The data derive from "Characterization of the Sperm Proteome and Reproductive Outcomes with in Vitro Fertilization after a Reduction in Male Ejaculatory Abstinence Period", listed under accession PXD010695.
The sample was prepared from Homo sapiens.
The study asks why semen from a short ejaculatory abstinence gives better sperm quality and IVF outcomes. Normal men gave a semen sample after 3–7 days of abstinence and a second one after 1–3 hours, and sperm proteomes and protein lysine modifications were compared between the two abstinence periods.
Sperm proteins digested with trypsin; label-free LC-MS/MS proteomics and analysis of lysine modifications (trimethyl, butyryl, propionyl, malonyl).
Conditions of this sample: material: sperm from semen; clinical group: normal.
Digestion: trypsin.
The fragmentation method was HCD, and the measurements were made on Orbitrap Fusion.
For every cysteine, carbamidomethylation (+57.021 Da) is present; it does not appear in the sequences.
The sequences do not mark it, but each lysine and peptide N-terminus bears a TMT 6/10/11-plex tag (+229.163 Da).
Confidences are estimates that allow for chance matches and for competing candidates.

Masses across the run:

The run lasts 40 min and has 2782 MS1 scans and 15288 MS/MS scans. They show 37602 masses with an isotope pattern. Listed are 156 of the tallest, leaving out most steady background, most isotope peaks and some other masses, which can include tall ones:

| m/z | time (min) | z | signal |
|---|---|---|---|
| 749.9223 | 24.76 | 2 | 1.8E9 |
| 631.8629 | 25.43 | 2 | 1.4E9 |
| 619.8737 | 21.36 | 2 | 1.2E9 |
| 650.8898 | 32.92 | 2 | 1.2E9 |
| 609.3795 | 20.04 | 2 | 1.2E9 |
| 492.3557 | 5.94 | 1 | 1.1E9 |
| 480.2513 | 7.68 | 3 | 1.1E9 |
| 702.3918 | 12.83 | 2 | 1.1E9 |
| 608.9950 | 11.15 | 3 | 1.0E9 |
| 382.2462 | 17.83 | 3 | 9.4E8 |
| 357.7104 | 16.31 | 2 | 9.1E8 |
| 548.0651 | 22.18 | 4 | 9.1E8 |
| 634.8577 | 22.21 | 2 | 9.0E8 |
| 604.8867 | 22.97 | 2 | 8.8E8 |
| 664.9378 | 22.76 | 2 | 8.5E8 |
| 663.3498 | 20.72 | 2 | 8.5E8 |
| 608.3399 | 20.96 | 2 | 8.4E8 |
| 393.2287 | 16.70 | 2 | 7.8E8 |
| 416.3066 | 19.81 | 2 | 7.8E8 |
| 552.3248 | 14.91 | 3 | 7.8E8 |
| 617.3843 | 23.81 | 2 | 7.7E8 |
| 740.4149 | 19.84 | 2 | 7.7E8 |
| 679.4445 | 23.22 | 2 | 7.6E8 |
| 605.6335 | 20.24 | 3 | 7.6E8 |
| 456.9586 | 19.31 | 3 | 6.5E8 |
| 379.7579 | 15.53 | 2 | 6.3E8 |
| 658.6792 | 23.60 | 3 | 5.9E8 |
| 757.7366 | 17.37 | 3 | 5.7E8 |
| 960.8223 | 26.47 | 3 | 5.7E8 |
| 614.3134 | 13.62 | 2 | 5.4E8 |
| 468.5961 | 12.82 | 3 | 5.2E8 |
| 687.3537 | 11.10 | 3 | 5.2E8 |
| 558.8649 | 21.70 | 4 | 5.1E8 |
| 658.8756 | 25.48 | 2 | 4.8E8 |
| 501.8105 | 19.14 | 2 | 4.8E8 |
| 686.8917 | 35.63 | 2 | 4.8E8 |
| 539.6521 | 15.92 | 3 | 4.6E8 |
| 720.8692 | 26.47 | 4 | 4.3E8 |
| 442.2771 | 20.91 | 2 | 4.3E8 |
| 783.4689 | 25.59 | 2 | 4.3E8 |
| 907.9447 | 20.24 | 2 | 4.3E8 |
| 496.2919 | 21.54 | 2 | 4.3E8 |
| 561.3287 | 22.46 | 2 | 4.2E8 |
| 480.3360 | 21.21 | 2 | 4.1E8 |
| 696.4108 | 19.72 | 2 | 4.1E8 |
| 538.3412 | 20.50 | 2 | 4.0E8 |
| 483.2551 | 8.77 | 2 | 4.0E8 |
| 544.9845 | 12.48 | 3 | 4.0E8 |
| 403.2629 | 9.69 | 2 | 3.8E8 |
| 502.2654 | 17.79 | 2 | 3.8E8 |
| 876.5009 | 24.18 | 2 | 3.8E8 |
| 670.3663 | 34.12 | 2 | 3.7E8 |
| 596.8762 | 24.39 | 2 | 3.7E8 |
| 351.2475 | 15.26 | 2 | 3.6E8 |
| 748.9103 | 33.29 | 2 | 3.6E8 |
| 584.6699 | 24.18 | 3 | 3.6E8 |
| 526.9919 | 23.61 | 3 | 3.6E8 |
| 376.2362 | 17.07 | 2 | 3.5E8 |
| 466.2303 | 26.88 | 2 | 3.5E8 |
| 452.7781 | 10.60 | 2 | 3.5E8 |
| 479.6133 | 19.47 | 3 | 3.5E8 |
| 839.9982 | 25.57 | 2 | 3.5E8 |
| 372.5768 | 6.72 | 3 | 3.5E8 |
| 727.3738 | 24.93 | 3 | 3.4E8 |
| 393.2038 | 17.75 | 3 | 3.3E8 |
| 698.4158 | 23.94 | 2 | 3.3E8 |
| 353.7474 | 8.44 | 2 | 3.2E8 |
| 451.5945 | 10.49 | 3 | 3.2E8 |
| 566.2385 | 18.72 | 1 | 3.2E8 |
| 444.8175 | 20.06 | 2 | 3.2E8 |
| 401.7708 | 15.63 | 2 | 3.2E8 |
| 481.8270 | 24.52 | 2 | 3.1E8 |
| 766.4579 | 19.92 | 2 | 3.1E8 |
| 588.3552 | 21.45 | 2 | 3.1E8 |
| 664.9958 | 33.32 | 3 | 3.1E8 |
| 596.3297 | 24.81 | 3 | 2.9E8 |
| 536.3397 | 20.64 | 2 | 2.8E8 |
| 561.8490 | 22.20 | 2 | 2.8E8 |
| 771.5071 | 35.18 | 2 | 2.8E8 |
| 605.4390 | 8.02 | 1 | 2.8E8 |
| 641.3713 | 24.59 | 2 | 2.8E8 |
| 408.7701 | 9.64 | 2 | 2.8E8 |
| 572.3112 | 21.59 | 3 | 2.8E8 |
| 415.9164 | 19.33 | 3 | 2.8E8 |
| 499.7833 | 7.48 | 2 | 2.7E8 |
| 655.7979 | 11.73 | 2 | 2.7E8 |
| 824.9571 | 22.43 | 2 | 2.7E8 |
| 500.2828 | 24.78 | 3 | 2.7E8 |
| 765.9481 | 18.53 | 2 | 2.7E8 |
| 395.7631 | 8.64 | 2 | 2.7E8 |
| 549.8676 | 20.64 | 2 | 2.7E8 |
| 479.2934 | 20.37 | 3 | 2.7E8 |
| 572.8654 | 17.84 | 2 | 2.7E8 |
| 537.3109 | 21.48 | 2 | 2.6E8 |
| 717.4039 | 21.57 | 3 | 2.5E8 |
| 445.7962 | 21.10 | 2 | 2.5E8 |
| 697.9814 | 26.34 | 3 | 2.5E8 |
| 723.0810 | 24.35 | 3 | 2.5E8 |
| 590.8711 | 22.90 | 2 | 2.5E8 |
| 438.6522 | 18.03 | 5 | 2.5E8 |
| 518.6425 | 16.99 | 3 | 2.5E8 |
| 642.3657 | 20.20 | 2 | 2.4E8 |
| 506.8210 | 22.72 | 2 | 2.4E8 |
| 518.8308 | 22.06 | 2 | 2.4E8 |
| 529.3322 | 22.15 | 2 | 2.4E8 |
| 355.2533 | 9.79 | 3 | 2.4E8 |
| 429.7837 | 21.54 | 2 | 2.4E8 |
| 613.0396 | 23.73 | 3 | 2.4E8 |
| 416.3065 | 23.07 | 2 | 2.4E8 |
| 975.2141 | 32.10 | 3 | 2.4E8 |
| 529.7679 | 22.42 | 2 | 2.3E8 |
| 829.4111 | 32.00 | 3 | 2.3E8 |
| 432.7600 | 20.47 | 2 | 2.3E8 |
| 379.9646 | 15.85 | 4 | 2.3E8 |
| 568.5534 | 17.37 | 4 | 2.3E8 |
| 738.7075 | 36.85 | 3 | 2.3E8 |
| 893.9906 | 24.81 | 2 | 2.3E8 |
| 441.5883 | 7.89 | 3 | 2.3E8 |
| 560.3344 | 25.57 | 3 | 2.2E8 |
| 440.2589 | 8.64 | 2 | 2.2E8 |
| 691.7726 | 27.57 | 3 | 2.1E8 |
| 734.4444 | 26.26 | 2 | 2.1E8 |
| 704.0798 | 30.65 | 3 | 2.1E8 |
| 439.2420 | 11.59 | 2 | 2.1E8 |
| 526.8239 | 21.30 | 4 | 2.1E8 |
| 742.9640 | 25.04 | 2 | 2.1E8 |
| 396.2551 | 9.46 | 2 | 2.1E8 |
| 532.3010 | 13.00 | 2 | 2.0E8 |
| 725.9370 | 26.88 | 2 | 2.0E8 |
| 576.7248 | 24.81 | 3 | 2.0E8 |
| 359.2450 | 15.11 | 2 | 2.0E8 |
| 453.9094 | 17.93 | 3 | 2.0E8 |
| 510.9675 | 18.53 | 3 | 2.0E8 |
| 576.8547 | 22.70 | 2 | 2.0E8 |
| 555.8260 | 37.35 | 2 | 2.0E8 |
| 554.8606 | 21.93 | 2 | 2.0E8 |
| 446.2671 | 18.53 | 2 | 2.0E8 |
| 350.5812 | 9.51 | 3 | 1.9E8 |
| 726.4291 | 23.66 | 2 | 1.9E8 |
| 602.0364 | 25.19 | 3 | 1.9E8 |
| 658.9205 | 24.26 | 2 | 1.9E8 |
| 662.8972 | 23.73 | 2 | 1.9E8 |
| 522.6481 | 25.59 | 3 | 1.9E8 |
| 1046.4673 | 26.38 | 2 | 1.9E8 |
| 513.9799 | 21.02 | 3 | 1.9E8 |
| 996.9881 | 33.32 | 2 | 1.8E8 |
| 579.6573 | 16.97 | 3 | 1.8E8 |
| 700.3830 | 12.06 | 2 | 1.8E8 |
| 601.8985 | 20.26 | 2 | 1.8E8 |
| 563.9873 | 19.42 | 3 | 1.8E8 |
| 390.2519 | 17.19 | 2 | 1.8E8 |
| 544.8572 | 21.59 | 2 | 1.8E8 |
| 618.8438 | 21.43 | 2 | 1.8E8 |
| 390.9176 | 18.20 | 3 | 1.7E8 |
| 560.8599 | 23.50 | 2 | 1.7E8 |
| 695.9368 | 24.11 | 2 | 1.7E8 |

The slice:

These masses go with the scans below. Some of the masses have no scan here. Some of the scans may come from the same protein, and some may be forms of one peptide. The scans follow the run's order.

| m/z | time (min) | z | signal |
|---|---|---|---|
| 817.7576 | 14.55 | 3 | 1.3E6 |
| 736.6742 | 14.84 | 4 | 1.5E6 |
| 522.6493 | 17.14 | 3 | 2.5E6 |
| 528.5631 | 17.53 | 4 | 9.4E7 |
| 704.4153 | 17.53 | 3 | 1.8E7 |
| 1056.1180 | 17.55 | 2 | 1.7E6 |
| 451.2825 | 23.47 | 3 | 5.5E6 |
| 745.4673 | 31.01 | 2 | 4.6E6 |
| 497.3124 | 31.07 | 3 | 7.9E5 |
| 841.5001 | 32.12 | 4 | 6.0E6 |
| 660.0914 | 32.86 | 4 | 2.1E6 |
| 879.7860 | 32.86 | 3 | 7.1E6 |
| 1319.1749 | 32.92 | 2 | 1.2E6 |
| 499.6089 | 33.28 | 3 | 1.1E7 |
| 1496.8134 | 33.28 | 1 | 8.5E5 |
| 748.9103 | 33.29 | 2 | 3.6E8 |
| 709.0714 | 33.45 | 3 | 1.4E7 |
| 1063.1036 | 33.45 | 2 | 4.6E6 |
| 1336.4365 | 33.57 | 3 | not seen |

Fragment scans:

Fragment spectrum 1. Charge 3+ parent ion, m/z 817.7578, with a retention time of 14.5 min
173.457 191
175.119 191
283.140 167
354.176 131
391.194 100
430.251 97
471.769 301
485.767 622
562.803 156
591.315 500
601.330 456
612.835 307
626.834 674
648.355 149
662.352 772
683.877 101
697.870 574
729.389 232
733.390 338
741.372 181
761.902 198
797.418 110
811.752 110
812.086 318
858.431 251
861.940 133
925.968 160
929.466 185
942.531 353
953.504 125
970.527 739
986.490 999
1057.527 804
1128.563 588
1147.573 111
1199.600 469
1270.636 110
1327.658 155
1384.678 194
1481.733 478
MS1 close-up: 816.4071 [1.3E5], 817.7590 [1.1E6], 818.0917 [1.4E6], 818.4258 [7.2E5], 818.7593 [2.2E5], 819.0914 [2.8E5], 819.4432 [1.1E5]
Candidate peptides:
- RGPSAGSQPGGAAAAGAEQPLSER | 0.99
Protein: Coiled-coil domain-containing protein 166 (CCDC166, P0CW27)
Explained peaks: 175.119 y1, 283.140 QPG internal, 354.176 PGGAA internal, 391.194 y3, 485.767 b8^2, 562.803 b10^2, 591.315 b11^2, 601.330 y5, 626.834 b12^2, 662.352 b13^2, 697.870 b14^2, 729.389 y6, 733.390 b15^2, 741.372 y16^2, 761.902 b16^2, 797.418 b17^2, 811.752 precursor-18^3, 812.086 precursor-17^3, 858.431 y7, 861.940 b18^2, 925.968 b19^2, 929.466 y8, 942.531 a8, 953.504 b8-17, 970.527 b8, 986.490 y9, 1057.527 y10, 1128.563 y11, 1199.600 y12, 1270.636 y13, 1327.658 y14, 1384.678 y15, 1481.733 y16

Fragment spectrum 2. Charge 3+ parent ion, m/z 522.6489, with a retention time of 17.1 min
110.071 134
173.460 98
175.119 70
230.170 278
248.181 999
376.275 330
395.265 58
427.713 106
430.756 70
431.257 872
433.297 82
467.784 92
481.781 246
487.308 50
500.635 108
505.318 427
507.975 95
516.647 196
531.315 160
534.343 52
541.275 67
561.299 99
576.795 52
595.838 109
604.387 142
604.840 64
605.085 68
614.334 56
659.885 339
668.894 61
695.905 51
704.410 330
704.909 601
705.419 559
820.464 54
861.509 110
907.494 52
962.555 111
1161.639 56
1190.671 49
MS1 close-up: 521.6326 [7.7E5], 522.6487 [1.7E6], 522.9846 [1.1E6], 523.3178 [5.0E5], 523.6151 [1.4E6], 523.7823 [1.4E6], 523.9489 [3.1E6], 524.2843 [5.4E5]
Candidate peptides:
- FNRITTVEK | 0.35
- other | 0.65
Protein: Leucine-rich repeat protein SHOC-2 (SHOC2, Q9UQ13), if the peptide is right
Explained peaks: 230.170 intact tag, 376.275 y1, 431.257 b5^2, 481.781 b6^2, 487.308 y2-18, 505.318 y2, 516.647 precursor-18^3, 531.315 b7^2, 595.838 b8^2, 604.387 y3, 705.419 y4, 861.509 b5, 962.555 b6, 1190.671 b8

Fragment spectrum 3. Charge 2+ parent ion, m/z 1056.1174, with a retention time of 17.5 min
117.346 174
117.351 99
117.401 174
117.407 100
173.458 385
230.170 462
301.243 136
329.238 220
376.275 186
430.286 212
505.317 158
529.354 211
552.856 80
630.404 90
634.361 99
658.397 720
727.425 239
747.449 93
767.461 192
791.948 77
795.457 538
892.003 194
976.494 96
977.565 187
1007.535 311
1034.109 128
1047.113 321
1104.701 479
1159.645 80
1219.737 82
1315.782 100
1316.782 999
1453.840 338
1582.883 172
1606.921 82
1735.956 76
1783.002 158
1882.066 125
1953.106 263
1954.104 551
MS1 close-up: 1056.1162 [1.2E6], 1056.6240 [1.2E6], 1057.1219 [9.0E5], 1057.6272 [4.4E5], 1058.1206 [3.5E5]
Candidate peptides:
- VTVEHPDKLEEK | 0.99
Protein: Maltose/maltodextrin-binding periplasmic protein (malE, P0AEX9, Escherichia coli)
Explained peaks: 230.170 intact tag, 301.243 a1, 329.238 b1, 376.275 y1, 430.286 b2, 505.317 y2, 529.354 b3, 630.404 a4, 634.361 y3, 658.397 b4, 727.425 y8^2, 747.449 y4, 767.461 a5, 791.948 y9^2, 795.457 b5, 892.003 y11^2, 1007.535 b7, 1047.113 precursor-18^2, 1104.701 y5, 1219.737 y6, 1316.782 y7, 1453.840 y8, 1582.883 y9, 1606.921 b10, 1735.956 b11, 1783.002 y11

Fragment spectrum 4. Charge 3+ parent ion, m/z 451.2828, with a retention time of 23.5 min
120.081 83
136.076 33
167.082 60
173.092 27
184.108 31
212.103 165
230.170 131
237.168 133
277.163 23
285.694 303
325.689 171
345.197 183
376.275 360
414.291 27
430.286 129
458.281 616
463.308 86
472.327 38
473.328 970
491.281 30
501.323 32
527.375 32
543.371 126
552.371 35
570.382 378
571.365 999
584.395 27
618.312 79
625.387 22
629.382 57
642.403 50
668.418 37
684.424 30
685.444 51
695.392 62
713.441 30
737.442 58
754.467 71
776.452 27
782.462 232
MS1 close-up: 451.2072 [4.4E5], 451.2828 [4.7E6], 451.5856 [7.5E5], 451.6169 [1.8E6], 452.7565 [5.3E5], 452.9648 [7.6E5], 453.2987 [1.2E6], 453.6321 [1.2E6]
Candidate peptides:
- DLLPNPPK | 0.99
Protein: Maltose/maltodextrin-binding periplasmic protein (malE, P0AEX9, Escherichia coli)
Explained peaks: 184.108 PN-28 internal, 212.103 PN internal, 230.170 intact tag, 237.168 y2^2, 285.694 y3^2, 345.197 b1, 376.275 y1, 430.286 a2, 458.281 b2, 473.328 y2, 543.371 a3, 552.371 y3-18, 570.382 y3, 571.365 b3, 668.418 b4, 684.424 y4, 754.467 a5, 782.462 b5

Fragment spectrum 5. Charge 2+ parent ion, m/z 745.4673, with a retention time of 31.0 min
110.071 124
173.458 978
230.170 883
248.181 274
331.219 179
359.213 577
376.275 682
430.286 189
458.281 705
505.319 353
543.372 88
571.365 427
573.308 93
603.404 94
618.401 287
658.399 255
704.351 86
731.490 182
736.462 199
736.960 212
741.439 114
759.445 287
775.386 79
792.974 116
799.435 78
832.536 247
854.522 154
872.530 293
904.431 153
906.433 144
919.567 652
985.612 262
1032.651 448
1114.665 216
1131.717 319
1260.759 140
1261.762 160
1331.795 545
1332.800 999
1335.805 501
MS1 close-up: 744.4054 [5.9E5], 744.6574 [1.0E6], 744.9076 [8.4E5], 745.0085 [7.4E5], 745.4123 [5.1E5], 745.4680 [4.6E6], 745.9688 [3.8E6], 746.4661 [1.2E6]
Candidate peptides:
- EVISTLLEK | 0.99
Protein: Unconventional myosin-IXb (MYO9B, Q13459)
Explained peaks: 230.170 intact tag, 331.219 a1, 359.213 b1, 376.275 y1, 430.286 a2, 458.281 b2, 505.319 y2, 543.372 a3, 571.365 b3, 618.401 y3, 658.399 b4, 731.490 y4, 736.462 precursor-18^2, 736.960 precursor-17^2, 741.439 b5-18, 759.445 b5, 832.536 y5, 854.522 b6-18, 872.530 b6, 919.567 y6, 985.612 b7, 1032.651 y7, 1114.665 b8, 1131.717 y8

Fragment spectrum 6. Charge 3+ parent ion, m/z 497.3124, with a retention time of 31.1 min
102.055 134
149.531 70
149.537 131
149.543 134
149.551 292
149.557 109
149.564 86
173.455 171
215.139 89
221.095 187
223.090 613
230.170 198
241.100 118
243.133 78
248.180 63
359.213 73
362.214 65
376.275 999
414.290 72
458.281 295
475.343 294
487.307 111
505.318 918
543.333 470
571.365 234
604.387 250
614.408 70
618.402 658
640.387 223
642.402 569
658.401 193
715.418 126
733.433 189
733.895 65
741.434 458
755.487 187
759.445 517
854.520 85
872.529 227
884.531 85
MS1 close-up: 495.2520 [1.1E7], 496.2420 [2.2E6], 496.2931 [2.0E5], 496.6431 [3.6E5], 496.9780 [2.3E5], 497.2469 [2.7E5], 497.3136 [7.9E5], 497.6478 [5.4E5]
Same neutral mass as scan 5, in a different charge state and at about the same time. Shared peaks include scan 5's b2, b3, b4, b5, b6, y1, y2 and y3.
Candidate peptides:
- EVISTLLEK | 0.99
Protein: Unconventional myosin-IXb (MYO9B, Q13459)
Explained peaks: 102.055 E immonium, 215.139 TL internal, 230.170 intact tag, 243.133 LE internal, 359.213 b1, 376.275 y1, 458.281 b2, 487.307 y2-18, 505.318 y2, 571.365 b3, 618.402 y3, 640.387 b4-18, 658.401 b4, 741.434 b5-18, 759.445 b5, 854.520 b6-18, 872.529 b6
Another precursor seems to contribute: ALEVLEEVK/3 at m/z 496.64, with 414.290 b2, 475.343 y2, 543.333 b3, 604.387 y3, 642.402 b4, 733.433 y4, 755.487 b5, 884.531 b6

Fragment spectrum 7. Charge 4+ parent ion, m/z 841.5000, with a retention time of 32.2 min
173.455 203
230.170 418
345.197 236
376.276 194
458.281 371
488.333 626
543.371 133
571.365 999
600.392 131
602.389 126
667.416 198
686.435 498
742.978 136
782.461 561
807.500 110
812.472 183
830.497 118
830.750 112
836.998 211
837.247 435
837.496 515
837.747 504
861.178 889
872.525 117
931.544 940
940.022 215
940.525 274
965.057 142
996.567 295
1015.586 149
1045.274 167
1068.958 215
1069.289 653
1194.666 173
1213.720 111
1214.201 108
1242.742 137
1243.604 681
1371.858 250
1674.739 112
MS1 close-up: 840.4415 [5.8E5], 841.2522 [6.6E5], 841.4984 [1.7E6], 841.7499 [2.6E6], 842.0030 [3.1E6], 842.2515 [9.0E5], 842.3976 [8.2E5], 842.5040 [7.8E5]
Compared with scan 4, this peptide measures about 2011.14 Da heavier. Shared peaks include scan 4's b1, b2, b3, b5 and y1. Moved by the same mass, divided by the ion's charge: that scan's y2^2 to 1242.742 (y15^2 here).
Candidate peptides:
- DLLPNPPKTWEEIPALDKELK | 0.99
Protein: Maltose/maltodextrin-binding periplasmic protein (malE, P0AEX9, Escherichia coli)
Explained peaks: 230.170 intact tag, 345.197 b1, 376.276 y1, 458.281 b2, 488.333 y4^2, 543.371 a3, 571.365 b3, 600.392 y3-18, 602.389 y6^2, 667.416 b8^2, 686.435 y8^2, 742.978 y9^2, 782.461 b5, 807.500 y10^2, 836.998 precursor-18^4, 837.247 precursor-17^4, 837.496 precursor-17^4+i, 837.747 precursor-17^4+2i, 861.178 y16^3, 931.544 y18^3, 940.022 b12^2, 940.525 b12^2+i, 965.057 y12^2, 996.567 b13^2, 1015.586 y13^2, 1194.666 b17^2, 1242.742 y15^2, 1371.858 y8

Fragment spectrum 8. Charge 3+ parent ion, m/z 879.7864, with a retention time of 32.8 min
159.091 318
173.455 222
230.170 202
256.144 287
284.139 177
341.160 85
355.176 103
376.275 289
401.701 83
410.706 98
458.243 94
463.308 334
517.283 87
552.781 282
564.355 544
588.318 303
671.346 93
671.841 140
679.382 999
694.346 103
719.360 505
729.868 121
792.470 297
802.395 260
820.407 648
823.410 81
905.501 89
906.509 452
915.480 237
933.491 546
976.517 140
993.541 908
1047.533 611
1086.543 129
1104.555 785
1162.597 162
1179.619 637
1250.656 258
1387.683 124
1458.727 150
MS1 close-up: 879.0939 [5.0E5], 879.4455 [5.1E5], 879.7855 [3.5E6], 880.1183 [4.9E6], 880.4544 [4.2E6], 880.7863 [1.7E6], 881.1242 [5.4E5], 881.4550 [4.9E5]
Candidate peptides:
- GETAMTINGPWAWSNIDTSK | 0.99
Protein: Maltose/maltodextrin-binding periplasmic protein (malE, P0AEX9, Escherichia coli)
Explained peaks: 159.091 W immonium, 230.170 intact tag, 256.144 PW-28 internal, 284.139 PW internal, 341.160 GPW internal, 355.176 PWA internal, 376.275 y1, 463.308 y2, 517.283 b3, 564.355 y3, 588.318 b4, 679.382 y4, 719.360 b5, 792.470 y5, 802.395 b6-18, 820.407 b6, 905.501 a7, 906.509 y6, 915.480 b7-18, 933.491 b7, 976.517 y7-17, 993.541 y7, 1047.533 b8, 1086.543 b9-18, 1104.555 b9, 1162.597 y8-17, 1179.619 y8, 1250.656 y9, 1387.683 b11, 1458.727 b12

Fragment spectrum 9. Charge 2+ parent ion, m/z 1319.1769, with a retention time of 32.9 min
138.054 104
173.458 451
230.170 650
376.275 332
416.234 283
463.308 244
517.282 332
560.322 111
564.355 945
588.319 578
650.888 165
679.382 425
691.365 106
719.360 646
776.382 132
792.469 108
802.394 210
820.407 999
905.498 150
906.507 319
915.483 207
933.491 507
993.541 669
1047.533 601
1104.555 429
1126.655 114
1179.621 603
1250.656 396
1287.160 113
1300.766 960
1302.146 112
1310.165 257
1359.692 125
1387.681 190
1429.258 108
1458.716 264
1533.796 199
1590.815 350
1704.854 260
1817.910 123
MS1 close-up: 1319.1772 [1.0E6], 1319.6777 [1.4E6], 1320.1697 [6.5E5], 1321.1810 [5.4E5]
Same neutral mass as scan 8, at another charge and at about the same time. Shared peaks include that scan's y2, y3, y4, y5, y6, y7, y8 and y9.
Candidate peptides:
- GETAMTINGPWAWSNIDTSK | 0.99
Protein: Maltose/maltodextrin-binding periplasmic protein (malE, P0AEX9, Escherichia coli)
Explained peaks: 230.170 intact tag, 376.275 y1, 416.234 b2, 463.308 y2, 517.282 b3, 560.322 a4, 564.355 y3, 588.319 b4, 679.382 y4, 691.365 a5, 719.360 b5, 792.469 y5, 802.394 b6-18, 820.407 b6, 905.498 a7, 906.507 y6, 915.483 b7-18, 933.491 b7, 993.541 y7, 1047.533 b8, 1104.555 b9, 1179.621 y8, 1250.656 y9, 1310.165 precursor-18^2, 1359.692 a11, 1387.681 b11, 1458.716 b12, 1533.796 y11, 1590.815 y12, 1704.854 y13

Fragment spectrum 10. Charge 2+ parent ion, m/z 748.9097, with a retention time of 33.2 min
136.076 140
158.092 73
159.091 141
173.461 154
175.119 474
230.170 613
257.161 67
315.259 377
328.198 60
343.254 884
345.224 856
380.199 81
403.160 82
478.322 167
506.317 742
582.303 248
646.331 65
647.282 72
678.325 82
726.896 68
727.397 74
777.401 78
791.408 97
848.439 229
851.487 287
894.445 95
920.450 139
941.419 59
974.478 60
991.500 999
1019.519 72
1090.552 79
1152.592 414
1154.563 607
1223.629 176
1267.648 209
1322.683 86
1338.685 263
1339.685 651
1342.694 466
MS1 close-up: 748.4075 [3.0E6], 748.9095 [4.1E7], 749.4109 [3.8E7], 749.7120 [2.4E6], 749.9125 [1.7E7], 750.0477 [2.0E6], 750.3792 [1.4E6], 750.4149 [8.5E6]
Candidate peptides:
- LYPFTWDAVR | 0.99
Protein: Maltose/maltodextrin-binding periplasmic protein (malE, P0AEX9, Escherichia coli)
Explained peaks: 136.076 Y immonium, 158.092 y1-17, 159.091 W immonium, 175.119 y1, 230.170 intact tag, 257.161 y2-17, 315.259 a1, 328.198 y3-17, 343.254 b1, 345.224 y3, 403.160 TWD internal, 478.322 a2, 506.317 b2, 646.331 y5, 647.282 PFTWD internal, 851.487 b5, 894.445 y7, 974.478 y8-17, 991.500 y8, 1152.592 b7, 1154.563 y9, 1223.629 b8

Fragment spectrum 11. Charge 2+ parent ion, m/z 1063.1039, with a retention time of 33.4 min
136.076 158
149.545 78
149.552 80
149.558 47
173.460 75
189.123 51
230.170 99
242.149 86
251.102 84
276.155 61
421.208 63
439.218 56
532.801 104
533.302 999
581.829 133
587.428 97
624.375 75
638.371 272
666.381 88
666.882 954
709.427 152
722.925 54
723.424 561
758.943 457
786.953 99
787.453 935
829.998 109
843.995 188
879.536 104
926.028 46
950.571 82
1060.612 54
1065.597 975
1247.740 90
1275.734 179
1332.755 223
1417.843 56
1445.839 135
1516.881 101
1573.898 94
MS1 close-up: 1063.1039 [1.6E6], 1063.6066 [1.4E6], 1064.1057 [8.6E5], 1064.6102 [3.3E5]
Candidate peptides:
- KYEADPIGIAGLYSGI | 0.99
Protein: Probable inactive ribonuclease-like protein 13 (RNASE13, Q5GAN3)
Explained peaks: 136.076 Y immonium, 189.123 y2, 230.170 intact tag, 242.149 GIA internal, 251.102 YS internal, 276.155 y3, 421.208 y4-18, 439.218 y4, 587.428 b1, 666.882 b8^2, 723.424 b9^2, 758.943 b10^2, 787.453 b11^2, 843.995 b12^2, 879.536 b3, 950.571 b4, 1060.612 y11, 1065.597 b5, 1247.740 a7, 1275.734 b7, 1332.755 b8, 1417.843 a9, 1445.839 b9, 1516.881 b10, 1573.898 b11

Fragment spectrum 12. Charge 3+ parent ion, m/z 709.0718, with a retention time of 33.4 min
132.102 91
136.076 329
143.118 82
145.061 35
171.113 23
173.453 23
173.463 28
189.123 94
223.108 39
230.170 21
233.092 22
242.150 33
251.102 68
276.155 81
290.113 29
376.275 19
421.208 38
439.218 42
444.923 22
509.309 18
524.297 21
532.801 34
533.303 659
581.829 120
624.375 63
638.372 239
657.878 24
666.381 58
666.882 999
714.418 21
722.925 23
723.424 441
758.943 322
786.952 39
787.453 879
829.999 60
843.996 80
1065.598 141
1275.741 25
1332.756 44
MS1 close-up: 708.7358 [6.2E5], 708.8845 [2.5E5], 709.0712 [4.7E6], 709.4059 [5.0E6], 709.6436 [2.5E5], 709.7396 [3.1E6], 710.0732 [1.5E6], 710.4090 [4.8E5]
The same neutral mass as scan 11, at another charge and at about the same time. Recurring here: that scan's b8^2, b9^2, b10^2, b11^2, b12^2, y2, y3 and y4.
Candidate peptides:
- KYEADPIGIAGLYSGI | 0.99
Protein: Probable inactive ribonuclease-like protein 13 (RNASE13, Q5GAN3)
Explained peaks: 132.102 y1, 136.076 Y immonium, 145.061 SG internal, 171.113 y2-18, 189.123 y2, 223.108 YS-28 internal, 230.170 intact tag, 233.092 YS-18 internal, 242.150 GIA internal, 251.102 YS internal, 276.155 y3, 421.208 y4-18, 439.218 y4, 509.309 PIGIAG internal, 524.297 b5-18^2, 533.303 b5^2, 581.829 b6^2, 638.372 b7^2, 657.878 b8-18^2, 666.882 b8^2, 714.418 b9-18^2, 723.424 b9^2, 758.943 b10^2, 787.453 b11^2, 843.996 b12^2, 1065.598 b5, 1275.741 b7, 1332.756 b8

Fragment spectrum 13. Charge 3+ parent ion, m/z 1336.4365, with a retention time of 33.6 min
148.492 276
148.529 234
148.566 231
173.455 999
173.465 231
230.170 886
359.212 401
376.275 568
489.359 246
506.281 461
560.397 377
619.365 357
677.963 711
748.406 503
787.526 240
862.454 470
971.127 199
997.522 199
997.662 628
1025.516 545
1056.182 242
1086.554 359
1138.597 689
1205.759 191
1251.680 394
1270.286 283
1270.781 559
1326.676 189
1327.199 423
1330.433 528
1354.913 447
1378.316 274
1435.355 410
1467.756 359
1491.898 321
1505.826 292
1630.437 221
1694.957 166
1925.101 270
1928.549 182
Candidate peptides:
- EFLENYLLTDEGLEAVNKDKPLGAVALK isolated at M+1 | 0.99
Protein: Maltose/maltodextrin-binding periplasmic protein (malE, P0AEX9, Escherichia coli)
Explained peaks: 230.170 intact tag, 359.212 b1, 376.275 y1, 489.359 y2, 506.281 b2, 560.397 y3, 619.365 b3, 677.963 y9^2, 748.406 b4, 787.526 y6, 862.454 b5, 971.127 y12^2, 997.522 a6, 997.662 y8, 1025.516 b6, 1056.182 y14^2, 1138.597 b7, 1205.759 y17^2, 1251.680 b8, 1270.286 y18^2, 1270.781 y18^2+i, 1330.433 precursor-17^3, 1354.913 y9, 1378.316 y20^2, 1467.756 b10

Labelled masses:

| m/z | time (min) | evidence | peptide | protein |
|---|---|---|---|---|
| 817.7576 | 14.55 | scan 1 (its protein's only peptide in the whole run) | RGPSAGSQPGGAAAAGAEQPLSER | CCDC166 (rests on one peptide) |
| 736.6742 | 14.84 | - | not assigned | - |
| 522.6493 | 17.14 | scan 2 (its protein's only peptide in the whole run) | FNRITTVEK (only a guess) | SHOC2, if the peptide is right (rests on one peptide) |
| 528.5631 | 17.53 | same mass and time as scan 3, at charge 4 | VTVEHPDKLEEK | malE |
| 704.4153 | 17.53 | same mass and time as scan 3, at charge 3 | VTVEHPDKLEEK | malE |
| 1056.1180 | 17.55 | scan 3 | VTVEHPDKLEEK | malE |
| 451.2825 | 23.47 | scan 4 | DLLPNPPK | malE |
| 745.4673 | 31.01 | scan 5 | EVISTLLEK | MYO9B |
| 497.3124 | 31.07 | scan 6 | EVISTLLEK | MYO9B |
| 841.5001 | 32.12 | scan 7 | DLLPNPPKTWEEIPALDKELK | malE |
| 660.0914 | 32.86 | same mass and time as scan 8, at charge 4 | GETAMTINGPWAWSNIDTSK | malE |
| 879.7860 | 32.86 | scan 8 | GETAMTINGPWAWSNIDTSK | malE |
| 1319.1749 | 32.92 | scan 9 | GETAMTINGPWAWSNIDTSK | malE |
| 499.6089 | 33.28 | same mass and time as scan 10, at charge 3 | LYPFTWDAVR | malE |
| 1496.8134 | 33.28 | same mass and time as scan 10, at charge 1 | LYPFTWDAVR | malE |
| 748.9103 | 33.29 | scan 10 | LYPFTWDAVR | malE |
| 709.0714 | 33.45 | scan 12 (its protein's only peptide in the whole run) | KYEADPIGIAGLYSGI | RNASE13 (rests on one peptide) |
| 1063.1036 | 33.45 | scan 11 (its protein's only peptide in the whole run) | KYEADPIGIAGLYSGI | RNASE13 (rests on one peptide) |
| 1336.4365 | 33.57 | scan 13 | EFLENYLLTDEGLEAVNKDKPLGAVALK isolated at M+1 | malE |

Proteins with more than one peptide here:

- Scans 3, 4, 7, 8, 9, 10 and 13: 6 peptides of Maltose/maltodextrin-binding periplasmic protein (malE, P0AEX9, Escherichia coli). These scans cover residues 61-72, 115-124, 146-166, 246-265 and 304-331 of its 396 residues.